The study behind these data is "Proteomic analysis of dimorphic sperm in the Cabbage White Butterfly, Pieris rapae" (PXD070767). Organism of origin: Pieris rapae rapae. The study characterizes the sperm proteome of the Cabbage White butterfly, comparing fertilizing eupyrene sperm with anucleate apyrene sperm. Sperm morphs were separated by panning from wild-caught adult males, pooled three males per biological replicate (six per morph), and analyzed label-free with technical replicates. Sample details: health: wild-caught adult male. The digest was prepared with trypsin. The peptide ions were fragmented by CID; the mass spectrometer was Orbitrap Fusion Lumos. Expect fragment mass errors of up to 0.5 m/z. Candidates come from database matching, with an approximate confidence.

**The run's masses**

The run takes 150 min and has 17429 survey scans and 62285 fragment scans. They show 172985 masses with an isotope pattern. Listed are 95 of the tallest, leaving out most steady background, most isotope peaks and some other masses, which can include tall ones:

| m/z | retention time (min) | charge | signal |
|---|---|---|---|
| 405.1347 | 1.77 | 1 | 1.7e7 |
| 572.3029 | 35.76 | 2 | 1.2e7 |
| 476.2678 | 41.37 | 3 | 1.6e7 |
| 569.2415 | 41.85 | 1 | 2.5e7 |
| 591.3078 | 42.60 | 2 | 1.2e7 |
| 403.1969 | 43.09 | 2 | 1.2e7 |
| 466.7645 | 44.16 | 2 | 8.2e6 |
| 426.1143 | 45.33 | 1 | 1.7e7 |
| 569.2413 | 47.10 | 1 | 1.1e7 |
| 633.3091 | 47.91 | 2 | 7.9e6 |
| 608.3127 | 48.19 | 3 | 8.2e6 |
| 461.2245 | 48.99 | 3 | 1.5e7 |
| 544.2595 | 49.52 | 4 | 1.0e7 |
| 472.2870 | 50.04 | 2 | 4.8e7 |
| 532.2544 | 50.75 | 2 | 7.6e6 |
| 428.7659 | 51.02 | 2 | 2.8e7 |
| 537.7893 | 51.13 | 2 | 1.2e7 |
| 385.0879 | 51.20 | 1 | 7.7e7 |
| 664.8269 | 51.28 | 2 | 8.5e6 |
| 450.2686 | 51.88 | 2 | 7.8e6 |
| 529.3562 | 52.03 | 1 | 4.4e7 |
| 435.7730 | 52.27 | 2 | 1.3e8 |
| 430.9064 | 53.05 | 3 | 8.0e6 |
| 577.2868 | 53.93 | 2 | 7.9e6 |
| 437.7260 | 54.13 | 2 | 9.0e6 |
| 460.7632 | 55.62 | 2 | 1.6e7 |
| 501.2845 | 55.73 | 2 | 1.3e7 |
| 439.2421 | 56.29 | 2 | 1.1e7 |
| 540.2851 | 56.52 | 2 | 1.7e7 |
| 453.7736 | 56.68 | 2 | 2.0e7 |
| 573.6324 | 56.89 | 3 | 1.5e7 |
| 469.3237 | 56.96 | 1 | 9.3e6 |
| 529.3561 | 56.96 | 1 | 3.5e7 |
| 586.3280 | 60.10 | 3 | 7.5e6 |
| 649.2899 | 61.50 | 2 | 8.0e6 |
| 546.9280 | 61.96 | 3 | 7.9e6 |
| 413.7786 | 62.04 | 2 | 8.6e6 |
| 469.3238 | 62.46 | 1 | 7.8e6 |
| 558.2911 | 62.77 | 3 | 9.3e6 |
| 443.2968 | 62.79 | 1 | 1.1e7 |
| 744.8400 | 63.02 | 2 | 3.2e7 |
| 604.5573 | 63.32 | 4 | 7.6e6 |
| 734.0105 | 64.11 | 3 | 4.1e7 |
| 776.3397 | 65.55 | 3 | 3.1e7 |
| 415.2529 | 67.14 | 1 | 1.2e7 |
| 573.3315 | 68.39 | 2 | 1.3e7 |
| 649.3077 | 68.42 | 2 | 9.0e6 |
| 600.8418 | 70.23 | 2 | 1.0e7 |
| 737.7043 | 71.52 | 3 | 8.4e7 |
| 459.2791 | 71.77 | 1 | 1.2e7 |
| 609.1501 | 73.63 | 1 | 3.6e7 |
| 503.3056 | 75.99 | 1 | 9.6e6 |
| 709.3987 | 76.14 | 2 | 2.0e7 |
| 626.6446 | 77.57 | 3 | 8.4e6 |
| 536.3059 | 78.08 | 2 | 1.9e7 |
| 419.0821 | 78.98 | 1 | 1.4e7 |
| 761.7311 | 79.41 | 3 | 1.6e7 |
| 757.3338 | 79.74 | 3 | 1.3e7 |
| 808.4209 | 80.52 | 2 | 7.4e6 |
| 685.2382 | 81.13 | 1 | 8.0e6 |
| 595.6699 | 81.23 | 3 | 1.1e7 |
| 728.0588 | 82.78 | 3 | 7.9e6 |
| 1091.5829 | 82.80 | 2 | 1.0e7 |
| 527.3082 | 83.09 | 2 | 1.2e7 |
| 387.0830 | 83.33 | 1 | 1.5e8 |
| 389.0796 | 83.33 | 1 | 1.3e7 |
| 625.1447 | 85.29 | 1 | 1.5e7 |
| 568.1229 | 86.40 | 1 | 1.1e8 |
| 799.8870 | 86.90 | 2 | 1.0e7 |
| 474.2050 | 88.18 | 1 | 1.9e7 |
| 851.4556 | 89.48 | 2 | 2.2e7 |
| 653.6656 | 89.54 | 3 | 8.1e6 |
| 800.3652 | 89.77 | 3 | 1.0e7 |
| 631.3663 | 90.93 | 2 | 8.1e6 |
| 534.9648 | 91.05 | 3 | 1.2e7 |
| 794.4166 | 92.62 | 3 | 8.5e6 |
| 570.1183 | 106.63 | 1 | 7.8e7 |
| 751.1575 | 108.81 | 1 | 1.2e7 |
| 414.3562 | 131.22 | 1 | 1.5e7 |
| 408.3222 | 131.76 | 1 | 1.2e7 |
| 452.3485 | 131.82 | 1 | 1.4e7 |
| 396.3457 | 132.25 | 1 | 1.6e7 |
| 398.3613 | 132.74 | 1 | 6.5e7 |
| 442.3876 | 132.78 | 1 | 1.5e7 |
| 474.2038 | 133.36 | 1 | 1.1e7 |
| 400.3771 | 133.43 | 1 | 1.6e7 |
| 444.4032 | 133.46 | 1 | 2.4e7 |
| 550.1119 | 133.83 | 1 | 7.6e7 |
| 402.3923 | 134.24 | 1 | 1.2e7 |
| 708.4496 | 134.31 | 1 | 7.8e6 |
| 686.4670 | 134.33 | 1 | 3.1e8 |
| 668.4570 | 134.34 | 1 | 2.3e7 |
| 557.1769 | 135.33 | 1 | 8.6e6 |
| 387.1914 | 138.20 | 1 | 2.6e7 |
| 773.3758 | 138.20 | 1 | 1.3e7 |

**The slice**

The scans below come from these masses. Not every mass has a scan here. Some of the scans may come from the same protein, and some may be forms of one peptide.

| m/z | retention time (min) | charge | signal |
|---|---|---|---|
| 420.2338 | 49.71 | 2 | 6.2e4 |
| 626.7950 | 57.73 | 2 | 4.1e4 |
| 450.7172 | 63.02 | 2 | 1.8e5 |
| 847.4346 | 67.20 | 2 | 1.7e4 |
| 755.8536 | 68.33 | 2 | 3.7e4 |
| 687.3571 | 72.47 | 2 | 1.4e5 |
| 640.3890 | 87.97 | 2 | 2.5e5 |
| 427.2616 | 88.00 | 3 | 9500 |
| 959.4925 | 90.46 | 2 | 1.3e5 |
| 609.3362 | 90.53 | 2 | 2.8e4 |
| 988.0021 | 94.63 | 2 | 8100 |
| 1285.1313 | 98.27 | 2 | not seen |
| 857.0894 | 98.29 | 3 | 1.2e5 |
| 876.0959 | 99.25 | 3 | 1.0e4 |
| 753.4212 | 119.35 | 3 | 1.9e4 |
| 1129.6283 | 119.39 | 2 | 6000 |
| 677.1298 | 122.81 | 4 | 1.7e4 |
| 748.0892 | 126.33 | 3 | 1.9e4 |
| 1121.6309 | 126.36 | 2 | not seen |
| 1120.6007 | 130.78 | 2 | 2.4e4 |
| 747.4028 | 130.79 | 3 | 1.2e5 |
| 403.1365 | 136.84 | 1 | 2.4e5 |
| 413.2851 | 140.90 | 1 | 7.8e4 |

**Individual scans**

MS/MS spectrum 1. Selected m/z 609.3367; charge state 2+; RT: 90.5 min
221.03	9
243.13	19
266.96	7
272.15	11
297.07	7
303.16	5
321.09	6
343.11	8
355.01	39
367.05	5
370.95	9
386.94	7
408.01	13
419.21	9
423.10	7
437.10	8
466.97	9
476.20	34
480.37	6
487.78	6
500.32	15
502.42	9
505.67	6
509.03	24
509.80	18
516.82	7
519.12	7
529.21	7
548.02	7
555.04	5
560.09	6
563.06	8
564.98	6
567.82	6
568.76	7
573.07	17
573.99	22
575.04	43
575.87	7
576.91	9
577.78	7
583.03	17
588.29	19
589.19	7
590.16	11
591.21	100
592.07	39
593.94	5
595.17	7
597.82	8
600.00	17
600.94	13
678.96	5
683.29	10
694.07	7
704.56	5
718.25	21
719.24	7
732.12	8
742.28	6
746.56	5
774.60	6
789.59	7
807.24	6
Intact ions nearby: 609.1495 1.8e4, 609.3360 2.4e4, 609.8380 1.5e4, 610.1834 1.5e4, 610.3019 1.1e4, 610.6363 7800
ID: LSWIIEGFPR (prob. 90%)
Source protein: Alpha-carbonic anhydrase domain-containing protein (PMACD_LOCUS1540, A0A821MC39, Pieris macdunnoughi)
Fragment matches:
y2 272.15
y3 419.21
y4 476.20
y5++ 303.16
y6 718.25
b4 500.32
y5-NH3 588.29
y5-NH3 iso1 589.19
y6 iso1 719.24

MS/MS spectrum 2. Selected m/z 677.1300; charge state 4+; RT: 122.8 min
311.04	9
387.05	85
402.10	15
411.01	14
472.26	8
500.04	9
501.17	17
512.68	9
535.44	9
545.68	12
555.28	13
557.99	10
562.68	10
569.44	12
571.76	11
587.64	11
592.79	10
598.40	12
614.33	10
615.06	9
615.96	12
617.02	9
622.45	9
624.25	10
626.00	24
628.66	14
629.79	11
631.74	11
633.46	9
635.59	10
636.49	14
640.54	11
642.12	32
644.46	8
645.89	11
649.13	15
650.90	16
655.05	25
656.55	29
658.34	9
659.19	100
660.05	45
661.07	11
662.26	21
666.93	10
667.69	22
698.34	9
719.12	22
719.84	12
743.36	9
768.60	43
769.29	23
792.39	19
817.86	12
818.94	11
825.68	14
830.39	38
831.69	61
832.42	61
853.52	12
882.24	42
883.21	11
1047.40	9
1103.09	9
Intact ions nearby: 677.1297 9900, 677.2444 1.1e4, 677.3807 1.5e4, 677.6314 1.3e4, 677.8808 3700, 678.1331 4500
ID: IVPRDDLDEAAQLVVQLSEIVALAK (prob. 99%)
Source protein: Succinate--CoA ligase [ADP-forming] subunit beta, mitochondrial (PIBRA_LOCUS7409, A0A9P0TE86, Pieris brassicae)
Fragment matches:
y4 402.10
y5 501.17
y6 614.33
y7 743.36
y8 830.39
y12++ 635.59
y23+++ 831.69
b10++ 562.68
b11++ 598.40
b12++ 662.26
b14++ 768.60
b16++ 882.24
b20++ 1103.09
b15++ or y16-H2O++ 817.86

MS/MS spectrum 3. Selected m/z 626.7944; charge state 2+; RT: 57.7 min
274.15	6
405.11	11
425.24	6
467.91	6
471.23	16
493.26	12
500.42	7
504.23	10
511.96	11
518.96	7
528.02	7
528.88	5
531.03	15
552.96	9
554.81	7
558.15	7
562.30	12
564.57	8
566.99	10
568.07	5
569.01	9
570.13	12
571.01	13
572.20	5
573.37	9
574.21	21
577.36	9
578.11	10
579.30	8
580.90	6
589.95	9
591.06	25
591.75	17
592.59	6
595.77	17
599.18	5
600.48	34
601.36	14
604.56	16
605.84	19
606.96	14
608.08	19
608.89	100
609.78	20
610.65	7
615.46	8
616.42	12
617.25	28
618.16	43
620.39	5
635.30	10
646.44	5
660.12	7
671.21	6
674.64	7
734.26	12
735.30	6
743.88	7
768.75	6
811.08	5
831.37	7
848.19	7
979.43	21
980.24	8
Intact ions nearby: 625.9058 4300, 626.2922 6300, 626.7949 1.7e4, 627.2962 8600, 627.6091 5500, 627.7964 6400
ID: IC[Carbamidomethyl]NMVMVTER (prob. 98%)
Source protein: Succinate--CoA ligase [ADP-forming] subunit beta, mitochondrial (PIBRA_LOCUS7409, A0A9P0TE86, Pieris brassicae)
Fragment matches:
y3 405.11
y4 504.23
y5 635.30
y6 734.26
y8 979.43
y9++ 570.13
b2 274.15
b4 518.96
b7-NH3 831.37
y6 iso1 735.30
y8 iso1 980.24

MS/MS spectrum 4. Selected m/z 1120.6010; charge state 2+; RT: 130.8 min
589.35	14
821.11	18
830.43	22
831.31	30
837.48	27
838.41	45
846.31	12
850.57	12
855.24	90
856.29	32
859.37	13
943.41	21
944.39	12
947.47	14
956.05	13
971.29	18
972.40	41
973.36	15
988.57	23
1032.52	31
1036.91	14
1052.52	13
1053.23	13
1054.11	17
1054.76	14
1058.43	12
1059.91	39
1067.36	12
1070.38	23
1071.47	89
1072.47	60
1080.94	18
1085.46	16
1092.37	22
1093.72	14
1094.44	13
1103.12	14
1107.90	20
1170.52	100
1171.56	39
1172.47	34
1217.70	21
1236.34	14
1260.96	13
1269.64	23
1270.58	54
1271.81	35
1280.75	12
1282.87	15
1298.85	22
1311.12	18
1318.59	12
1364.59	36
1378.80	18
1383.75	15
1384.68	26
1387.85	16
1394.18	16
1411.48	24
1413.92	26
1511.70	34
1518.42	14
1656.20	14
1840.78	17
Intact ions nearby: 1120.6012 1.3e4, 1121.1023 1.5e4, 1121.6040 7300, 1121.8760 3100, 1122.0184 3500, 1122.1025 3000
ID: DDLDEAAQLVVQLSEIVALAK (prob. 90%)
Source protein: Succinate--CoA ligase [ADP-forming] subunit beta, mitochondrial (PIBRA_LOCUS7409, A0A9P0TE86, Pieris brassicae)
Fragment matches:
y8 830.43
y9 943.41
y10 1071.47
y11 1170.52
y12 1269.64
b9 971.29
b10 1070.38
y9 iso1 944.39
y10 iso1 1072.47
y11 iso1 1171.56

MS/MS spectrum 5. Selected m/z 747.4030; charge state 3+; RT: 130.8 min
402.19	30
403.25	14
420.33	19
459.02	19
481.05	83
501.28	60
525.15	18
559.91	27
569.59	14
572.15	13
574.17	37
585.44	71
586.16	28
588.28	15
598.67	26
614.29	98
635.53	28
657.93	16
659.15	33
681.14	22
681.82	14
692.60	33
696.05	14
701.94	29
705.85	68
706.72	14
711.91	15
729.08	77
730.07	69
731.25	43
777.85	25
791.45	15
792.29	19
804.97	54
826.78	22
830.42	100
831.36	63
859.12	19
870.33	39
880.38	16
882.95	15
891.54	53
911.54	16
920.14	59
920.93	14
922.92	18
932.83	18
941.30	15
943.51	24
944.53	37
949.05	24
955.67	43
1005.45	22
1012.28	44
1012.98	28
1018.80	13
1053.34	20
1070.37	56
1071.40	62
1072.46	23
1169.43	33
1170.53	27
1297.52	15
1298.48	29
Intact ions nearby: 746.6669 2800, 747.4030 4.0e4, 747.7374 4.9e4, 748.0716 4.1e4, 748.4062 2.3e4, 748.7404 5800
The same neutral mass as scan 4, at another charge and at about the same time. Shared peaks include that scan's b10, y8, y9 and y10.
ID: DDLDEAAQLVVQLSEIVALAK (prob. 99%)
Source protein: Succinate--CoA ligase [ADP-forming] subunit beta, mitochondrial (PIBRA_LOCUS7409, A0A9P0TE86, Pieris brassicae)
Fragment matches:
y4 402.19
y5 501.28
y6 614.29
y8 830.42
y9 943.51
y10 1071.40
y12++ 635.53
y15++ 791.45
y16++ 826.78
y17++ 891.54
y18++ 949.05
y19++ 1005.45
b4 459.02
b6 659.15
b10 1070.37
b11 1169.43
b11++ 585.44
b12 1297.52
b13++ 705.85
b16++ 870.33
b17++ 920.14
b18++ 955.67
b19++ 1012.28
b15-H2O++ 804.97
y8 iso1 831.36
y10 iso1 1072.46

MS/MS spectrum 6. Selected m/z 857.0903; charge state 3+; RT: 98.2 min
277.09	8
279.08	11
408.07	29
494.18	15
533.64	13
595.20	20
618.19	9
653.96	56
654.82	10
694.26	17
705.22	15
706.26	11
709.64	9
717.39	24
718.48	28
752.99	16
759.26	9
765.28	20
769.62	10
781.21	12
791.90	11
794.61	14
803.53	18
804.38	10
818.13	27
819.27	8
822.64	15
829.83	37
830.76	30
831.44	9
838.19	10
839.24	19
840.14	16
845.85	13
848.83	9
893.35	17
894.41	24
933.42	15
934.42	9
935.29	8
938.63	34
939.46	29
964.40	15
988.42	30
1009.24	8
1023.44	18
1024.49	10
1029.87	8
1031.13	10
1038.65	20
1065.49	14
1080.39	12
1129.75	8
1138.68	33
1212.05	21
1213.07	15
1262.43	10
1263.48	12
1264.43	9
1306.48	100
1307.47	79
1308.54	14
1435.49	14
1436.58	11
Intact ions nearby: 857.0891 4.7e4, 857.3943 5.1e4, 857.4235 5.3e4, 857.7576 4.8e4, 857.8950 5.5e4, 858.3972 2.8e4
ID: LYGGDPANFLDVGGGATAQAVTEAFK (prob. 90%)
Source protein: Succinate--CoA ligase [ADP-forming] subunit beta, mitochondrial (PIBRA_LOCUS7409, A0A9P0TE86, Pieris brassicae)
Fragment matches:
y4 494.18
y5 595.20
y6 694.26
y7 765.28
y8 893.35
y9 964.40
y10 1065.49
y14++ 653.96
y17++ 818.13
b2 277.09
b9 935.29
b12 1262.43
b15++ 717.39
b17++ 803.53
b20++ 938.63
b21++ 988.42
b22++ 1038.65
b24++ 1138.68
b25++ 1212.05
y21-H2O++ 1023.44
b18-H2O++ 829.83

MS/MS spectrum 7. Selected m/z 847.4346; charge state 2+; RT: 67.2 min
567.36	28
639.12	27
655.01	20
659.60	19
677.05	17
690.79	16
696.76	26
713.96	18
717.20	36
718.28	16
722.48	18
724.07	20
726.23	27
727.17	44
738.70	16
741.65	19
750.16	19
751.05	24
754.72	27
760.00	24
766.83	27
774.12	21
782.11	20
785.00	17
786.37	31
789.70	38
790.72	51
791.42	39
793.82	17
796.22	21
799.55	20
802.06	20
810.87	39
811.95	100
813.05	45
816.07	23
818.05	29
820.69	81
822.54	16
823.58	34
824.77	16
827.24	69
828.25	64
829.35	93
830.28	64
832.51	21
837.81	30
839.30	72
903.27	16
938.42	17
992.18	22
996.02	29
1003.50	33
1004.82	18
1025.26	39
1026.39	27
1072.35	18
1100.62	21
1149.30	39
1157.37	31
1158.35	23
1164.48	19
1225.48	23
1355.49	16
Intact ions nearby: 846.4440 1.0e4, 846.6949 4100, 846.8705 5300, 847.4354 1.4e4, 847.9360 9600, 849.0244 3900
ID: IPEESISVLSSNYQK (prob. 90%)
Source protein: Alpha-carbonic anhydrase domain-containing protein (PMACD_LOCUS1540, A0A821MC39, Pieris macdunnoughi)
Fragment matches:
y5 639.12
y6 726.23
y7 839.30
y8 938.42
y9 1025.26
y11 1225.48
y9 iso1 1026.39

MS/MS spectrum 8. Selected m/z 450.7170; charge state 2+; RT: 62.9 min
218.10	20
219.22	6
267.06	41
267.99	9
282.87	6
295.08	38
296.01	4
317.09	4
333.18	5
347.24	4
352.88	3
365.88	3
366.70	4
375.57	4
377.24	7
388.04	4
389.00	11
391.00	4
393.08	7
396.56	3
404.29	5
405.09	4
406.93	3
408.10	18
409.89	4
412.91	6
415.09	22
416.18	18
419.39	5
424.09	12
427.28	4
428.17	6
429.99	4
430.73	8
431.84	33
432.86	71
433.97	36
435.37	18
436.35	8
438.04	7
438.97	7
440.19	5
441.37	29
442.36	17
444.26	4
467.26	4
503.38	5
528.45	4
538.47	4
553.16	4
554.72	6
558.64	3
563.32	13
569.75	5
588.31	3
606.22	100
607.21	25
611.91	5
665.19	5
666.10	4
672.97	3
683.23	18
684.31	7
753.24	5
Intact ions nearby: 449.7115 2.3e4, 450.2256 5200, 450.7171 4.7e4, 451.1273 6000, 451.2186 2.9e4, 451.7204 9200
ID: FFC[Carbamidomethyl]LDAK (prob. 25%)
Source protein: Succinate--CoA ligase [ADP-forming] subunit beta, mitochondrial (PIBRA_LOCUS7409, A0A9P0TE86, Pieris brassicae), if the peptide is right
Fragment matches:
y2 218.10
y3 333.18
y5 606.22
y6 753.24
b2 295.08
b5 683.23
y4-H2O 428.17
y5-H2O 588.31
b5-H2O 665.19
a2 267.06
y5 iso1 607.21
b5 iso1 684.31

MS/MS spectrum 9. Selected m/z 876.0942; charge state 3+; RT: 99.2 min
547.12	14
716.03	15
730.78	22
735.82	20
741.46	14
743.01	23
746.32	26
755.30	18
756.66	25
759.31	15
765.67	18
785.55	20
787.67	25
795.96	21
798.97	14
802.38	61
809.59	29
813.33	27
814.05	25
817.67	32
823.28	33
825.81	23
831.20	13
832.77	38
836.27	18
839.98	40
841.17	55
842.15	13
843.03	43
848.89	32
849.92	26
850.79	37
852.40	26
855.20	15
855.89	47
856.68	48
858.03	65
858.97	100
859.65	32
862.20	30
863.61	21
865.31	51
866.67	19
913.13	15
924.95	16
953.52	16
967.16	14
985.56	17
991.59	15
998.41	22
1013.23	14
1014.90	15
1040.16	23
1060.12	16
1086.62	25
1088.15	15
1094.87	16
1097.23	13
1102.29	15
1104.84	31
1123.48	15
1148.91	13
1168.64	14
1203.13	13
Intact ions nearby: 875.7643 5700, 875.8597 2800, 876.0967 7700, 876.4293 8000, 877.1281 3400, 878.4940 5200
ID: [Carbamidomethyl]-LYGGDPANFLDVGGGATAQAVTEAFK (prob. 35%)
Source protein: Succinate--CoA ligase [ADP-forming] subunit beta, mitochondrial (PIBRA_LOCUS7409, A0A9P0TE86, Pieris brassicae), if the peptide is right
Fragment matches:
b20++ 967.16

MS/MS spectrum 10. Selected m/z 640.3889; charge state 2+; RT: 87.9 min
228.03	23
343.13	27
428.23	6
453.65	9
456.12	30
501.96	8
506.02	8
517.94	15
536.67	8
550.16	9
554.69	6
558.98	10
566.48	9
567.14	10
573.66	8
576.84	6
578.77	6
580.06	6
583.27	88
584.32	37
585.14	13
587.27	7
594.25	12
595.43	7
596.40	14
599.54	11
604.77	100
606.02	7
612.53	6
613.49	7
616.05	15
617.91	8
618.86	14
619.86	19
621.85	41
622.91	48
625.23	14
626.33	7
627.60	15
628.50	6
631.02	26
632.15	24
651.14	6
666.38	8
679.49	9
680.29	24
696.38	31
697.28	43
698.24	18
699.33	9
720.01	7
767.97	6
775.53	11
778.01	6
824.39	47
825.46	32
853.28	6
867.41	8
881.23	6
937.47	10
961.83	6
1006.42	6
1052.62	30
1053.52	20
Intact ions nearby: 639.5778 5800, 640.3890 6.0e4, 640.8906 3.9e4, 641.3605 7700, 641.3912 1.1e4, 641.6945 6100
ID: NLDIQIPVIVR (prob. 99%)
Source protein: Succinate--CoA ligase [ADP-forming] subunit beta, mitochondrial (PIBRA_LOCUS7409, A0A9P0TE86, Pieris brassicae)
Fragment matches:
y5 583.27
y6 696.38
y7 824.39
y8 937.47
y9 1052.62
b2 228.03
b3 343.13
b4 456.12
b6 697.28
b9 1006.42
b5-NH3 567.14
b6-NH3 680.29
a4 428.23
y5 iso1 584.32
b6 iso1 698.24
y7 iso1 825.46
y9 iso1 1053.52

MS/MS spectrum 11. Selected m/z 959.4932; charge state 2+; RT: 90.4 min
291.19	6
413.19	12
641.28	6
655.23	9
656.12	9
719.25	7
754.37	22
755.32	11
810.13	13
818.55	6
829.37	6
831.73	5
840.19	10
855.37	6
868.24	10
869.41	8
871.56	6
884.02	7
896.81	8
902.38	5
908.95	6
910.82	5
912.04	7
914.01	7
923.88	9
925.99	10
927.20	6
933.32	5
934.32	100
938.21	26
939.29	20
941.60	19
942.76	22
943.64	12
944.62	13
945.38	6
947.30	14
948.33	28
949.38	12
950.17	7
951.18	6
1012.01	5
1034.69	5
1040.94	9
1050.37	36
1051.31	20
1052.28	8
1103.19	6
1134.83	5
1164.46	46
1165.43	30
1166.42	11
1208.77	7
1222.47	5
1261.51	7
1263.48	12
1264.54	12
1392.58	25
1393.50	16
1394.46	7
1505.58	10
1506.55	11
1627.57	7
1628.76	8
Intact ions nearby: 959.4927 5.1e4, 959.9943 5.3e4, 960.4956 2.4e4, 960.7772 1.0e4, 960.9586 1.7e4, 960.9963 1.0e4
ID: DALLIEVNPYAEDAISGK (prob. 99%)
Source protein: Succinate--CoA ligase [ADP-forming] subunit beta, mitochondrial (PIBRA_LOCUS7409, A0A9P0TE86, Pieris brassicae)
Fragment matches:
y3 291.19
y7 719.25
y10 1050.37
y11 1164.46
y12 1263.48
y13 1392.58
y14 1505.58
y15++ 810.13
b4 413.19
b6 655.23
b7 754.37
b8 868.24
b9-NH3 948.33
b7 iso1 755.32
b9-NH3 iso1 949.38
y10 iso1 1051.31
y11 iso1 1165.43
y12 iso1 1264.54
y13 iso1 1393.50
y14 iso1 1506.55

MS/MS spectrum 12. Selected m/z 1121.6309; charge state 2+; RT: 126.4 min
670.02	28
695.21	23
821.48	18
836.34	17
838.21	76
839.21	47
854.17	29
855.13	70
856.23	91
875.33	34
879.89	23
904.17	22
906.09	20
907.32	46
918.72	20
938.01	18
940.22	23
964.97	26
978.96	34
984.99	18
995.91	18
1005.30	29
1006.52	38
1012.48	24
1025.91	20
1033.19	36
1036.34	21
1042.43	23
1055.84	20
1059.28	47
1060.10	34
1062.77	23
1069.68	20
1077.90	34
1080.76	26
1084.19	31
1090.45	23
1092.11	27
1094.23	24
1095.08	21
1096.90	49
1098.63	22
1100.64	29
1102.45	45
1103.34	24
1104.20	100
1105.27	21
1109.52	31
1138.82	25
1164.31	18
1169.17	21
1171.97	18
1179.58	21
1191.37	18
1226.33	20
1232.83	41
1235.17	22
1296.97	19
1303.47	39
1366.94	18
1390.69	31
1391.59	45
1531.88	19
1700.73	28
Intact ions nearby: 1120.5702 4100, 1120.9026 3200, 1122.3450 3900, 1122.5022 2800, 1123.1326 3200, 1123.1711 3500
ID: IILSDPNVSAILVNIFGGIMR (prob. 90%)
Source protein: Succinate--CoA ligase [ADP-forming] subunit beta, mitochondrial (PIBRA_LOCUS7409, A0A9P0TE86, Pieris brassicae)
Fragment matches:
y8 907.32
y9 1006.52
y11 1232.83
y12 1303.47
y13 1390.69
y16 1700.73

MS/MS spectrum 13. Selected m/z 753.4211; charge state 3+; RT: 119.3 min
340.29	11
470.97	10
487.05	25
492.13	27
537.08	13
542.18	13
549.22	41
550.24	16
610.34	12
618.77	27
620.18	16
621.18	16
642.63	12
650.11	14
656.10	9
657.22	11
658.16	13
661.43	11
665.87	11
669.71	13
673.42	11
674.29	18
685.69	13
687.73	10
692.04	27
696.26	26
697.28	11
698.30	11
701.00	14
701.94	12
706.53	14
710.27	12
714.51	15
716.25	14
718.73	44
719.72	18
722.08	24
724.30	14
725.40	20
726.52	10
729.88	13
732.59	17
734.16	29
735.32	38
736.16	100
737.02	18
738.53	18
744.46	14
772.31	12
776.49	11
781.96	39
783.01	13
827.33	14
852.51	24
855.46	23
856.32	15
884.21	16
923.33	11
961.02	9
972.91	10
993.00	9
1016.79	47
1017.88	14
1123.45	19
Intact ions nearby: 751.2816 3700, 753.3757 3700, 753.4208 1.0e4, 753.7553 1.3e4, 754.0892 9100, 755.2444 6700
ID: IILSDPNVSAILVNIFGGIM[Oxidation]R (prob. 90%)
Source protein: Succinate--CoA ligase [ADP-forming] subunit beta, mitochondrial (PIBRA_LOCUS7409, A0A9P0TE86, Pieris brassicae)
Fragment matches:
y4 492.13
y5 549.22
y6 696.26
y8 923.33
y19++ 1016.79
b3 340.29
b5 542.18
b8 852.51
b11 1123.45
b12++ 618.77
b15++ 781.96
b16++ 855.46
b17++ 884.21
b7-H2O 735.32
b14++ or a7 725.40
y5 iso1 550.24
y6 iso1 697.28

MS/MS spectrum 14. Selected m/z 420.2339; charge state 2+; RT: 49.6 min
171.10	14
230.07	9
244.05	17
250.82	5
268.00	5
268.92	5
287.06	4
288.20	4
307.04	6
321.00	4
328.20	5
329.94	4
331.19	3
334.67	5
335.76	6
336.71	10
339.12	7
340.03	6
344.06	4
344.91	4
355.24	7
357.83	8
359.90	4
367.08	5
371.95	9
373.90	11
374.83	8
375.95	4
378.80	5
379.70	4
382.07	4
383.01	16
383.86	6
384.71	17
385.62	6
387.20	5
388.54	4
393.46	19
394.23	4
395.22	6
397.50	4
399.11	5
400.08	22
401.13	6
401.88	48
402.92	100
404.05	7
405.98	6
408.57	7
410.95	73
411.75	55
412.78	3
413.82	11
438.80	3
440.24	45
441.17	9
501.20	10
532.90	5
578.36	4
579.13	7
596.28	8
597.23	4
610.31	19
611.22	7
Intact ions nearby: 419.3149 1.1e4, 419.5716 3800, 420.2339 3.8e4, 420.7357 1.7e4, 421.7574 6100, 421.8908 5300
ID: DNGIPVPK (prob. 85%)
Source protein: Succinate--CoA ligase [ADP-forming] subunit beta, mitochondrial (PIBRA_LOCUS7409, A0A9P0TE86, Pieris brassicae)
Fragment matches:
y2 244.05
y4 440.24
y6 610.31
b2 230.07
b3 287.06
b4 400.08
b6 596.28
b4-H2O 382.07
b4-NH3 383.01
precursor-H2O++ 410.95
b4-NH3 iso1 383.86
b4 iso1 401.13
y4 iso1 441.17
y6 iso1 611.22

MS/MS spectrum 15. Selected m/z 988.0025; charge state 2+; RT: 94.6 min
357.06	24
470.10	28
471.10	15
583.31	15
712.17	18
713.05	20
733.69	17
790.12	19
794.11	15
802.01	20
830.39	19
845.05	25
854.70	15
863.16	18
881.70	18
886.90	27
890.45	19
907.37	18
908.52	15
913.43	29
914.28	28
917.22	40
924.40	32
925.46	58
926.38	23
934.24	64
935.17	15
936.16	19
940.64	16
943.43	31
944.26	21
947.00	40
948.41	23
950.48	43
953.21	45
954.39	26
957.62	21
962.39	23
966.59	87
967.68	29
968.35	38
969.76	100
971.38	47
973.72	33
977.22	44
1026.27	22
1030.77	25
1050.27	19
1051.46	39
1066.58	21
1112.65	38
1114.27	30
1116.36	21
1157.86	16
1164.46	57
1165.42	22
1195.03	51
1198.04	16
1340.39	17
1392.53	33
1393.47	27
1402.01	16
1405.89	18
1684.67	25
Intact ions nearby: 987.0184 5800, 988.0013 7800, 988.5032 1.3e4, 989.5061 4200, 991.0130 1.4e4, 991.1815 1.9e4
Against scan 11, the neutral mass is about 57.02 Da heavier. Recurring here: that scan's y10, y11 and y13. Shifted by that mass: that scan's b4 to 470.10, b6 to 712.17, b8 to 925.46.
ID: [Carbamidomethyl]-DALLIEVNPYAEDAISGK (prob. 75%)
Source protein: Succinate--CoA ligase [ADP-forming] subunit beta, mitochondrial (PIBRA_LOCUS7409, A0A9P0TE86, Pieris brassicae), if the peptide is right
Fragment matches:
y8 790.12
y9 953.21
y10 1050.27
y11 1164.46
y13 1392.53
b3 357.06
b4 470.10
b5 583.31
b6 712.17
b8 925.46
b15 1684.67
b8-H2O 907.37
b8 iso1 926.38
y9 iso1 954.39
y11 iso1 1165.42
y13 iso1 1393.47

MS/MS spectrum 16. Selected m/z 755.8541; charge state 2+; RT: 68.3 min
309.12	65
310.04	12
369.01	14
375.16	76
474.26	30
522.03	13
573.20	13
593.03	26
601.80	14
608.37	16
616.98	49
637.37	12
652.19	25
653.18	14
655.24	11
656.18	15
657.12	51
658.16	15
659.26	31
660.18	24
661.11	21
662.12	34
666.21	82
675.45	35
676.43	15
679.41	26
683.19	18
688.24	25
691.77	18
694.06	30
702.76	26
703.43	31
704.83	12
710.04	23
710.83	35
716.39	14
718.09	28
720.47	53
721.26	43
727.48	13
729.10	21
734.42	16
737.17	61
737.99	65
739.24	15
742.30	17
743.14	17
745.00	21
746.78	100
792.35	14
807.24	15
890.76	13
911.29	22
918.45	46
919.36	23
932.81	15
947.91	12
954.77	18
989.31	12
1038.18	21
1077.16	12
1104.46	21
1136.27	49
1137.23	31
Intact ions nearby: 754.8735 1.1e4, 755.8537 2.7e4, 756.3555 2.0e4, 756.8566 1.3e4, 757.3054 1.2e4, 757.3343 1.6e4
ID: DYQDATDEVVSLR (prob. 99%)
Source protein: CCDC113/CCDC96 coiled-coil domain-containing protein (PIBRA_LOCUS6163, A0A9P0XC64, Pieris brassicae)
Fragment matches:
y3 375.16
y4 474.26
y5 573.20
y8 918.45
y9 989.31
y10 1104.46
y11++ 616.98
b4 522.03
b5 593.03
b6 694.06
b10 1136.27
precursor-H2O++ 746.78
y8 iso1 919.36
b10 iso1 1137.23

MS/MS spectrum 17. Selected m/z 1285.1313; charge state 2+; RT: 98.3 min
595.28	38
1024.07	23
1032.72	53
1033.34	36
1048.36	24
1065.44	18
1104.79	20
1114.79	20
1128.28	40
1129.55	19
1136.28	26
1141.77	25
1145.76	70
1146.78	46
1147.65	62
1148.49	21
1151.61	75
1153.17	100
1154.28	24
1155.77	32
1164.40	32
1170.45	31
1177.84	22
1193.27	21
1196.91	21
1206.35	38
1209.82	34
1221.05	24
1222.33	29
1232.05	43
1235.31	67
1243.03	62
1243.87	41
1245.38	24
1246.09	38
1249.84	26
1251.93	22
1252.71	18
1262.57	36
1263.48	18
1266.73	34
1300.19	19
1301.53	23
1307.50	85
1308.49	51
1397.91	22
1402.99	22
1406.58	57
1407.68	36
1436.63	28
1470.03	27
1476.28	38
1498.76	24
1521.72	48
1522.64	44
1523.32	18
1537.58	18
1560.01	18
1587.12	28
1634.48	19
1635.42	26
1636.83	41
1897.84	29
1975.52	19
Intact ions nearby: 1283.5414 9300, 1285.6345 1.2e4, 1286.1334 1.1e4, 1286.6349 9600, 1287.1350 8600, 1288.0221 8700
The same neutral mass as scan 6, in a different charge state and at about the same time. Shared peaks include that scan's b12, y5 and y10.
ID: LYGGDPANFLDVGGGATAQAVTEAFK (prob. 90%)
Source protein: Succinate--CoA ligase [ADP-forming] subunit beta, mitochondrial (PIBRA_LOCUS7409, A0A9P0TE86, Pieris brassicae)
Fragment matches:
y5 595.28
y10 1065.44
y14 1307.50
y15 1406.58
y16 1521.72
y21++ 1032.72
b10 1048.36
b12 1262.57
b13-H2O 1301.53
b12 iso1 1263.48
y14 iso1 1308.49
y15 iso1 1407.68
y16 iso1 1522.64

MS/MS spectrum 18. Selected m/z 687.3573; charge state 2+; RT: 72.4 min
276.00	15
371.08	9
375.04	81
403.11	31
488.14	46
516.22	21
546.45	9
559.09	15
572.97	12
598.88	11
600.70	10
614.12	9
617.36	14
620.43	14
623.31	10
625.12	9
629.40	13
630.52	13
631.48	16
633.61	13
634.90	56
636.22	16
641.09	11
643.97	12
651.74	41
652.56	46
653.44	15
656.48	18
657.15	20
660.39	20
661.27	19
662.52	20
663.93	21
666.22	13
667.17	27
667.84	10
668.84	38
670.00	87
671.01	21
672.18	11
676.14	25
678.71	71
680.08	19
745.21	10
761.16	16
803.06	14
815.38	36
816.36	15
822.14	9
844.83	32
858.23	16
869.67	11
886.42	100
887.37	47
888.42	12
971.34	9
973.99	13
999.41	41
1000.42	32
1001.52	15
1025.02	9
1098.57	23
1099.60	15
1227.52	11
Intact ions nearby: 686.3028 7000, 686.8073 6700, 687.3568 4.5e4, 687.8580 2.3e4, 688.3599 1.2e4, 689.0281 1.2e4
ID: C[Carbamidomethyl]DVIAEGIINAAK (prob. 99%)
Source protein: Succinate--CoA ligase [ADP-forming] subunit beta, mitochondrial (PIBRA_LOCUS7409, A0A9P0TE86, Pieris brassicae)
Fragment matches:
y4 403.11
y5 516.22
y6 629.40
y8 815.38
y9 886.42
y10 999.41
y11 1098.57
b2 276.00
b3 375.04
b4 488.14
b5 559.09
b7 745.21
b8 858.23
b9 971.34
b12 1227.52
precursor-H2O++ 678.71
y8 iso1 816.36
y9 iso1 887.37
y10 iso1 1000.42
y11 iso1 1099.60

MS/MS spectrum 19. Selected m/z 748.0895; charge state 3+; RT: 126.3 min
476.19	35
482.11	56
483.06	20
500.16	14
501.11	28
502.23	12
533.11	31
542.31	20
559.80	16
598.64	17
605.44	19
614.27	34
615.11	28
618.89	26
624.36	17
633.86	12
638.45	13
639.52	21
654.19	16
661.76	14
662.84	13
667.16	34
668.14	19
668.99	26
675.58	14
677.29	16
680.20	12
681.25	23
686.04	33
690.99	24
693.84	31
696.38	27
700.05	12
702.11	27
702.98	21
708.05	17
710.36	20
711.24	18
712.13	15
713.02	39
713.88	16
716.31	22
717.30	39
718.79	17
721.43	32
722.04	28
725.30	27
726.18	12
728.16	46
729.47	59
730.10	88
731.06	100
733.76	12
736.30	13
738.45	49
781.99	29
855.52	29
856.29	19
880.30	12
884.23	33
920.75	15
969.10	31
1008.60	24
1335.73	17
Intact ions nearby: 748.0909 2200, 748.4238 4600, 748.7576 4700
Against scan 13, this peptide measures about 15.99 Da lighter. The peaks in common include scan 13's b5, b12++, b15++, b16++ and b17++. Shifted by that mass, divided by the ion's charge: that scan's y4 to 476.19, y5 to 533.11, y6 to 680.20, y19++ to 1008.60.
ID: IILSDPNVSAILVNIFGGIMR (prob. 90%)
Source protein: Succinate--CoA ligase [ADP-forming] subunit beta, mitochondrial (PIBRA_LOCUS7409, A0A9P0TE86, Pieris brassicae)
Fragment matches:
y4 476.19
y5 533.11
y6 680.20
y13++ 696.38
y19++ 1008.60
b5 542.31
b6 639.52
b12++ 618.89
b13 1335.73
b15++ 781.99
b16++ 855.52
b17++ 884.23
b19++ 969.10

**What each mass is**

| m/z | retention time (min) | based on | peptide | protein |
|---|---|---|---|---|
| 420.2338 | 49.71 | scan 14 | DNGIPVPK | Succinate--CoA ligase [ADP-forming] subunit beta, mitochondrial (A0A9P0TE86) |
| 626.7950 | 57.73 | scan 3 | IC[Carbamidomethyl]NMVMVTER | Succinate--CoA ligase [ADP-forming] subunit beta, mitochondrial (A0A9P0TE86) |
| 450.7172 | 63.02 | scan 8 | FFC[Carbamidomethyl]LDAK (only a guess) | Succinate--CoA ligase [ADP-forming] subunit beta, mitochondrial (A0A9P0TE86), if the peptide is right |
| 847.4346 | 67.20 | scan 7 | IPEESISVLSSNYQK | Alpha-carbonic anhydrase domain-containing protein (A0A821MC39) |
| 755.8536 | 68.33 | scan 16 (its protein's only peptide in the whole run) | DYQDATDEVVSLR | CCDC113/CCDC96 coiled-coil domain-containing protein (A0A9P0XC64) (rests on one peptide) |
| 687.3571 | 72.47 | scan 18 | C[Carbamidomethyl]DVIAEGIINAAK | Succinate--CoA ligase [ADP-forming] subunit beta, mitochondrial (A0A9P0TE86) |
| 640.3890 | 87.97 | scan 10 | NLDIQIPVIVR | Succinate--CoA ligase [ADP-forming] subunit beta, mitochondrial (A0A9P0TE86) |
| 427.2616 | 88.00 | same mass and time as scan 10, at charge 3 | NLDIQIPVIVR | Succinate--CoA ligase [ADP-forming] subunit beta, mitochondrial (A0A9P0TE86) |
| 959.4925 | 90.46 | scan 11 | DALLIEVNPYAEDAISGK | Succinate--CoA ligase [ADP-forming] subunit beta, mitochondrial (A0A9P0TE86) |
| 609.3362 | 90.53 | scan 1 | LSWIIEGFPR | Alpha-carbonic anhydrase domain-containing protein (A0A821MC39) |
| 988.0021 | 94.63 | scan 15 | [Carbamidomethyl]-DALLIEVNPYAEDAISGK (uncertain) | Succinate--CoA ligase [ADP-forming] subunit beta, mitochondrial (A0A9P0TE86), if the peptide is right |
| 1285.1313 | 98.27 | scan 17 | LYGGDPANFLDVGGGATAQAVTEAFK | Succinate--CoA ligase [ADP-forming] subunit beta, mitochondrial (A0A9P0TE86) |
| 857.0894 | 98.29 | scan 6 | LYGGDPANFLDVGGGATAQAVTEAFK | Succinate--CoA ligase [ADP-forming] subunit beta, mitochondrial (A0A9P0TE86) |
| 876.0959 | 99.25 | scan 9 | [Carbamidomethyl]-LYGGDPANFLDVGGGATAQAVTEAFK (only a guess) | Succinate--CoA ligase [ADP-forming] subunit beta, mitochondrial (A0A9P0TE86), if the peptide is right |
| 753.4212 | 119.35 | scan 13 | IILSDPNVSAILVNIFGGIM[Oxidation]R | Succinate--CoA ligase [ADP-forming] subunit beta, mitochondrial (A0A9P0TE86) |
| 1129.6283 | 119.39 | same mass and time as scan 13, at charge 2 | IILSDPNVSAILVNIFGGIM[Oxidation]R | Succinate--CoA ligase [ADP-forming] subunit beta, mitochondrial (A0A9P0TE86) |
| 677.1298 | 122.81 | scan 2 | IVPRDDLDEAAQLVVQLSEIVALAK | Succinate--CoA ligase [ADP-forming] subunit beta, mitochondrial (A0A9P0TE86) |
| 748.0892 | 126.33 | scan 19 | IILSDPNVSAILVNIFGGIMR | Succinate--CoA ligase [ADP-forming] subunit beta, mitochondrial (A0A9P0TE86) |
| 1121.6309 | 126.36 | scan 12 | IILSDPNVSAILVNIFGGIMR | Succinate--CoA ligase [ADP-forming] subunit beta, mitochondrial (A0A9P0TE86) |
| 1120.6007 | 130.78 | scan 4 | DDLDEAAQLVVQLSEIVALAK | Succinate--CoA ligase [ADP-forming] subunit beta, mitochondrial (A0A9P0TE86) |
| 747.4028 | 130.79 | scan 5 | DDLDEAAQLVVQLSEIVALAK | Succinate--CoA ligase [ADP-forming] subunit beta, mitochondrial (A0A9P0TE86) |
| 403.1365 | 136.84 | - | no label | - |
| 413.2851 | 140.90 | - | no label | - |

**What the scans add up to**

- Scans 1 and 7: 2 peptides of Alpha-carbonic anhydrase domain-containing protein (PMACD_LOCUS1540, A0A821MC39, Pieris macdunnoughi). These scans cover residues 173-182 and 289-303 of its 324 residues.
- Scans 2, 3, 4, 5, 6, 10, 11, 12, 13, 14, 17, 18 and 19: 9 peptides of Succinate--CoA ligase [ADP-forming] subunit beta, mitochondrial (PIBRA_LOCUS7409, A0A9P0TE86, Pieris brassicae). These scans cover residues 53-60, 138-147, 237-254, 324-394 and 414-438 of its 453 residues. Scans 8, 9 and 15 may belong here too.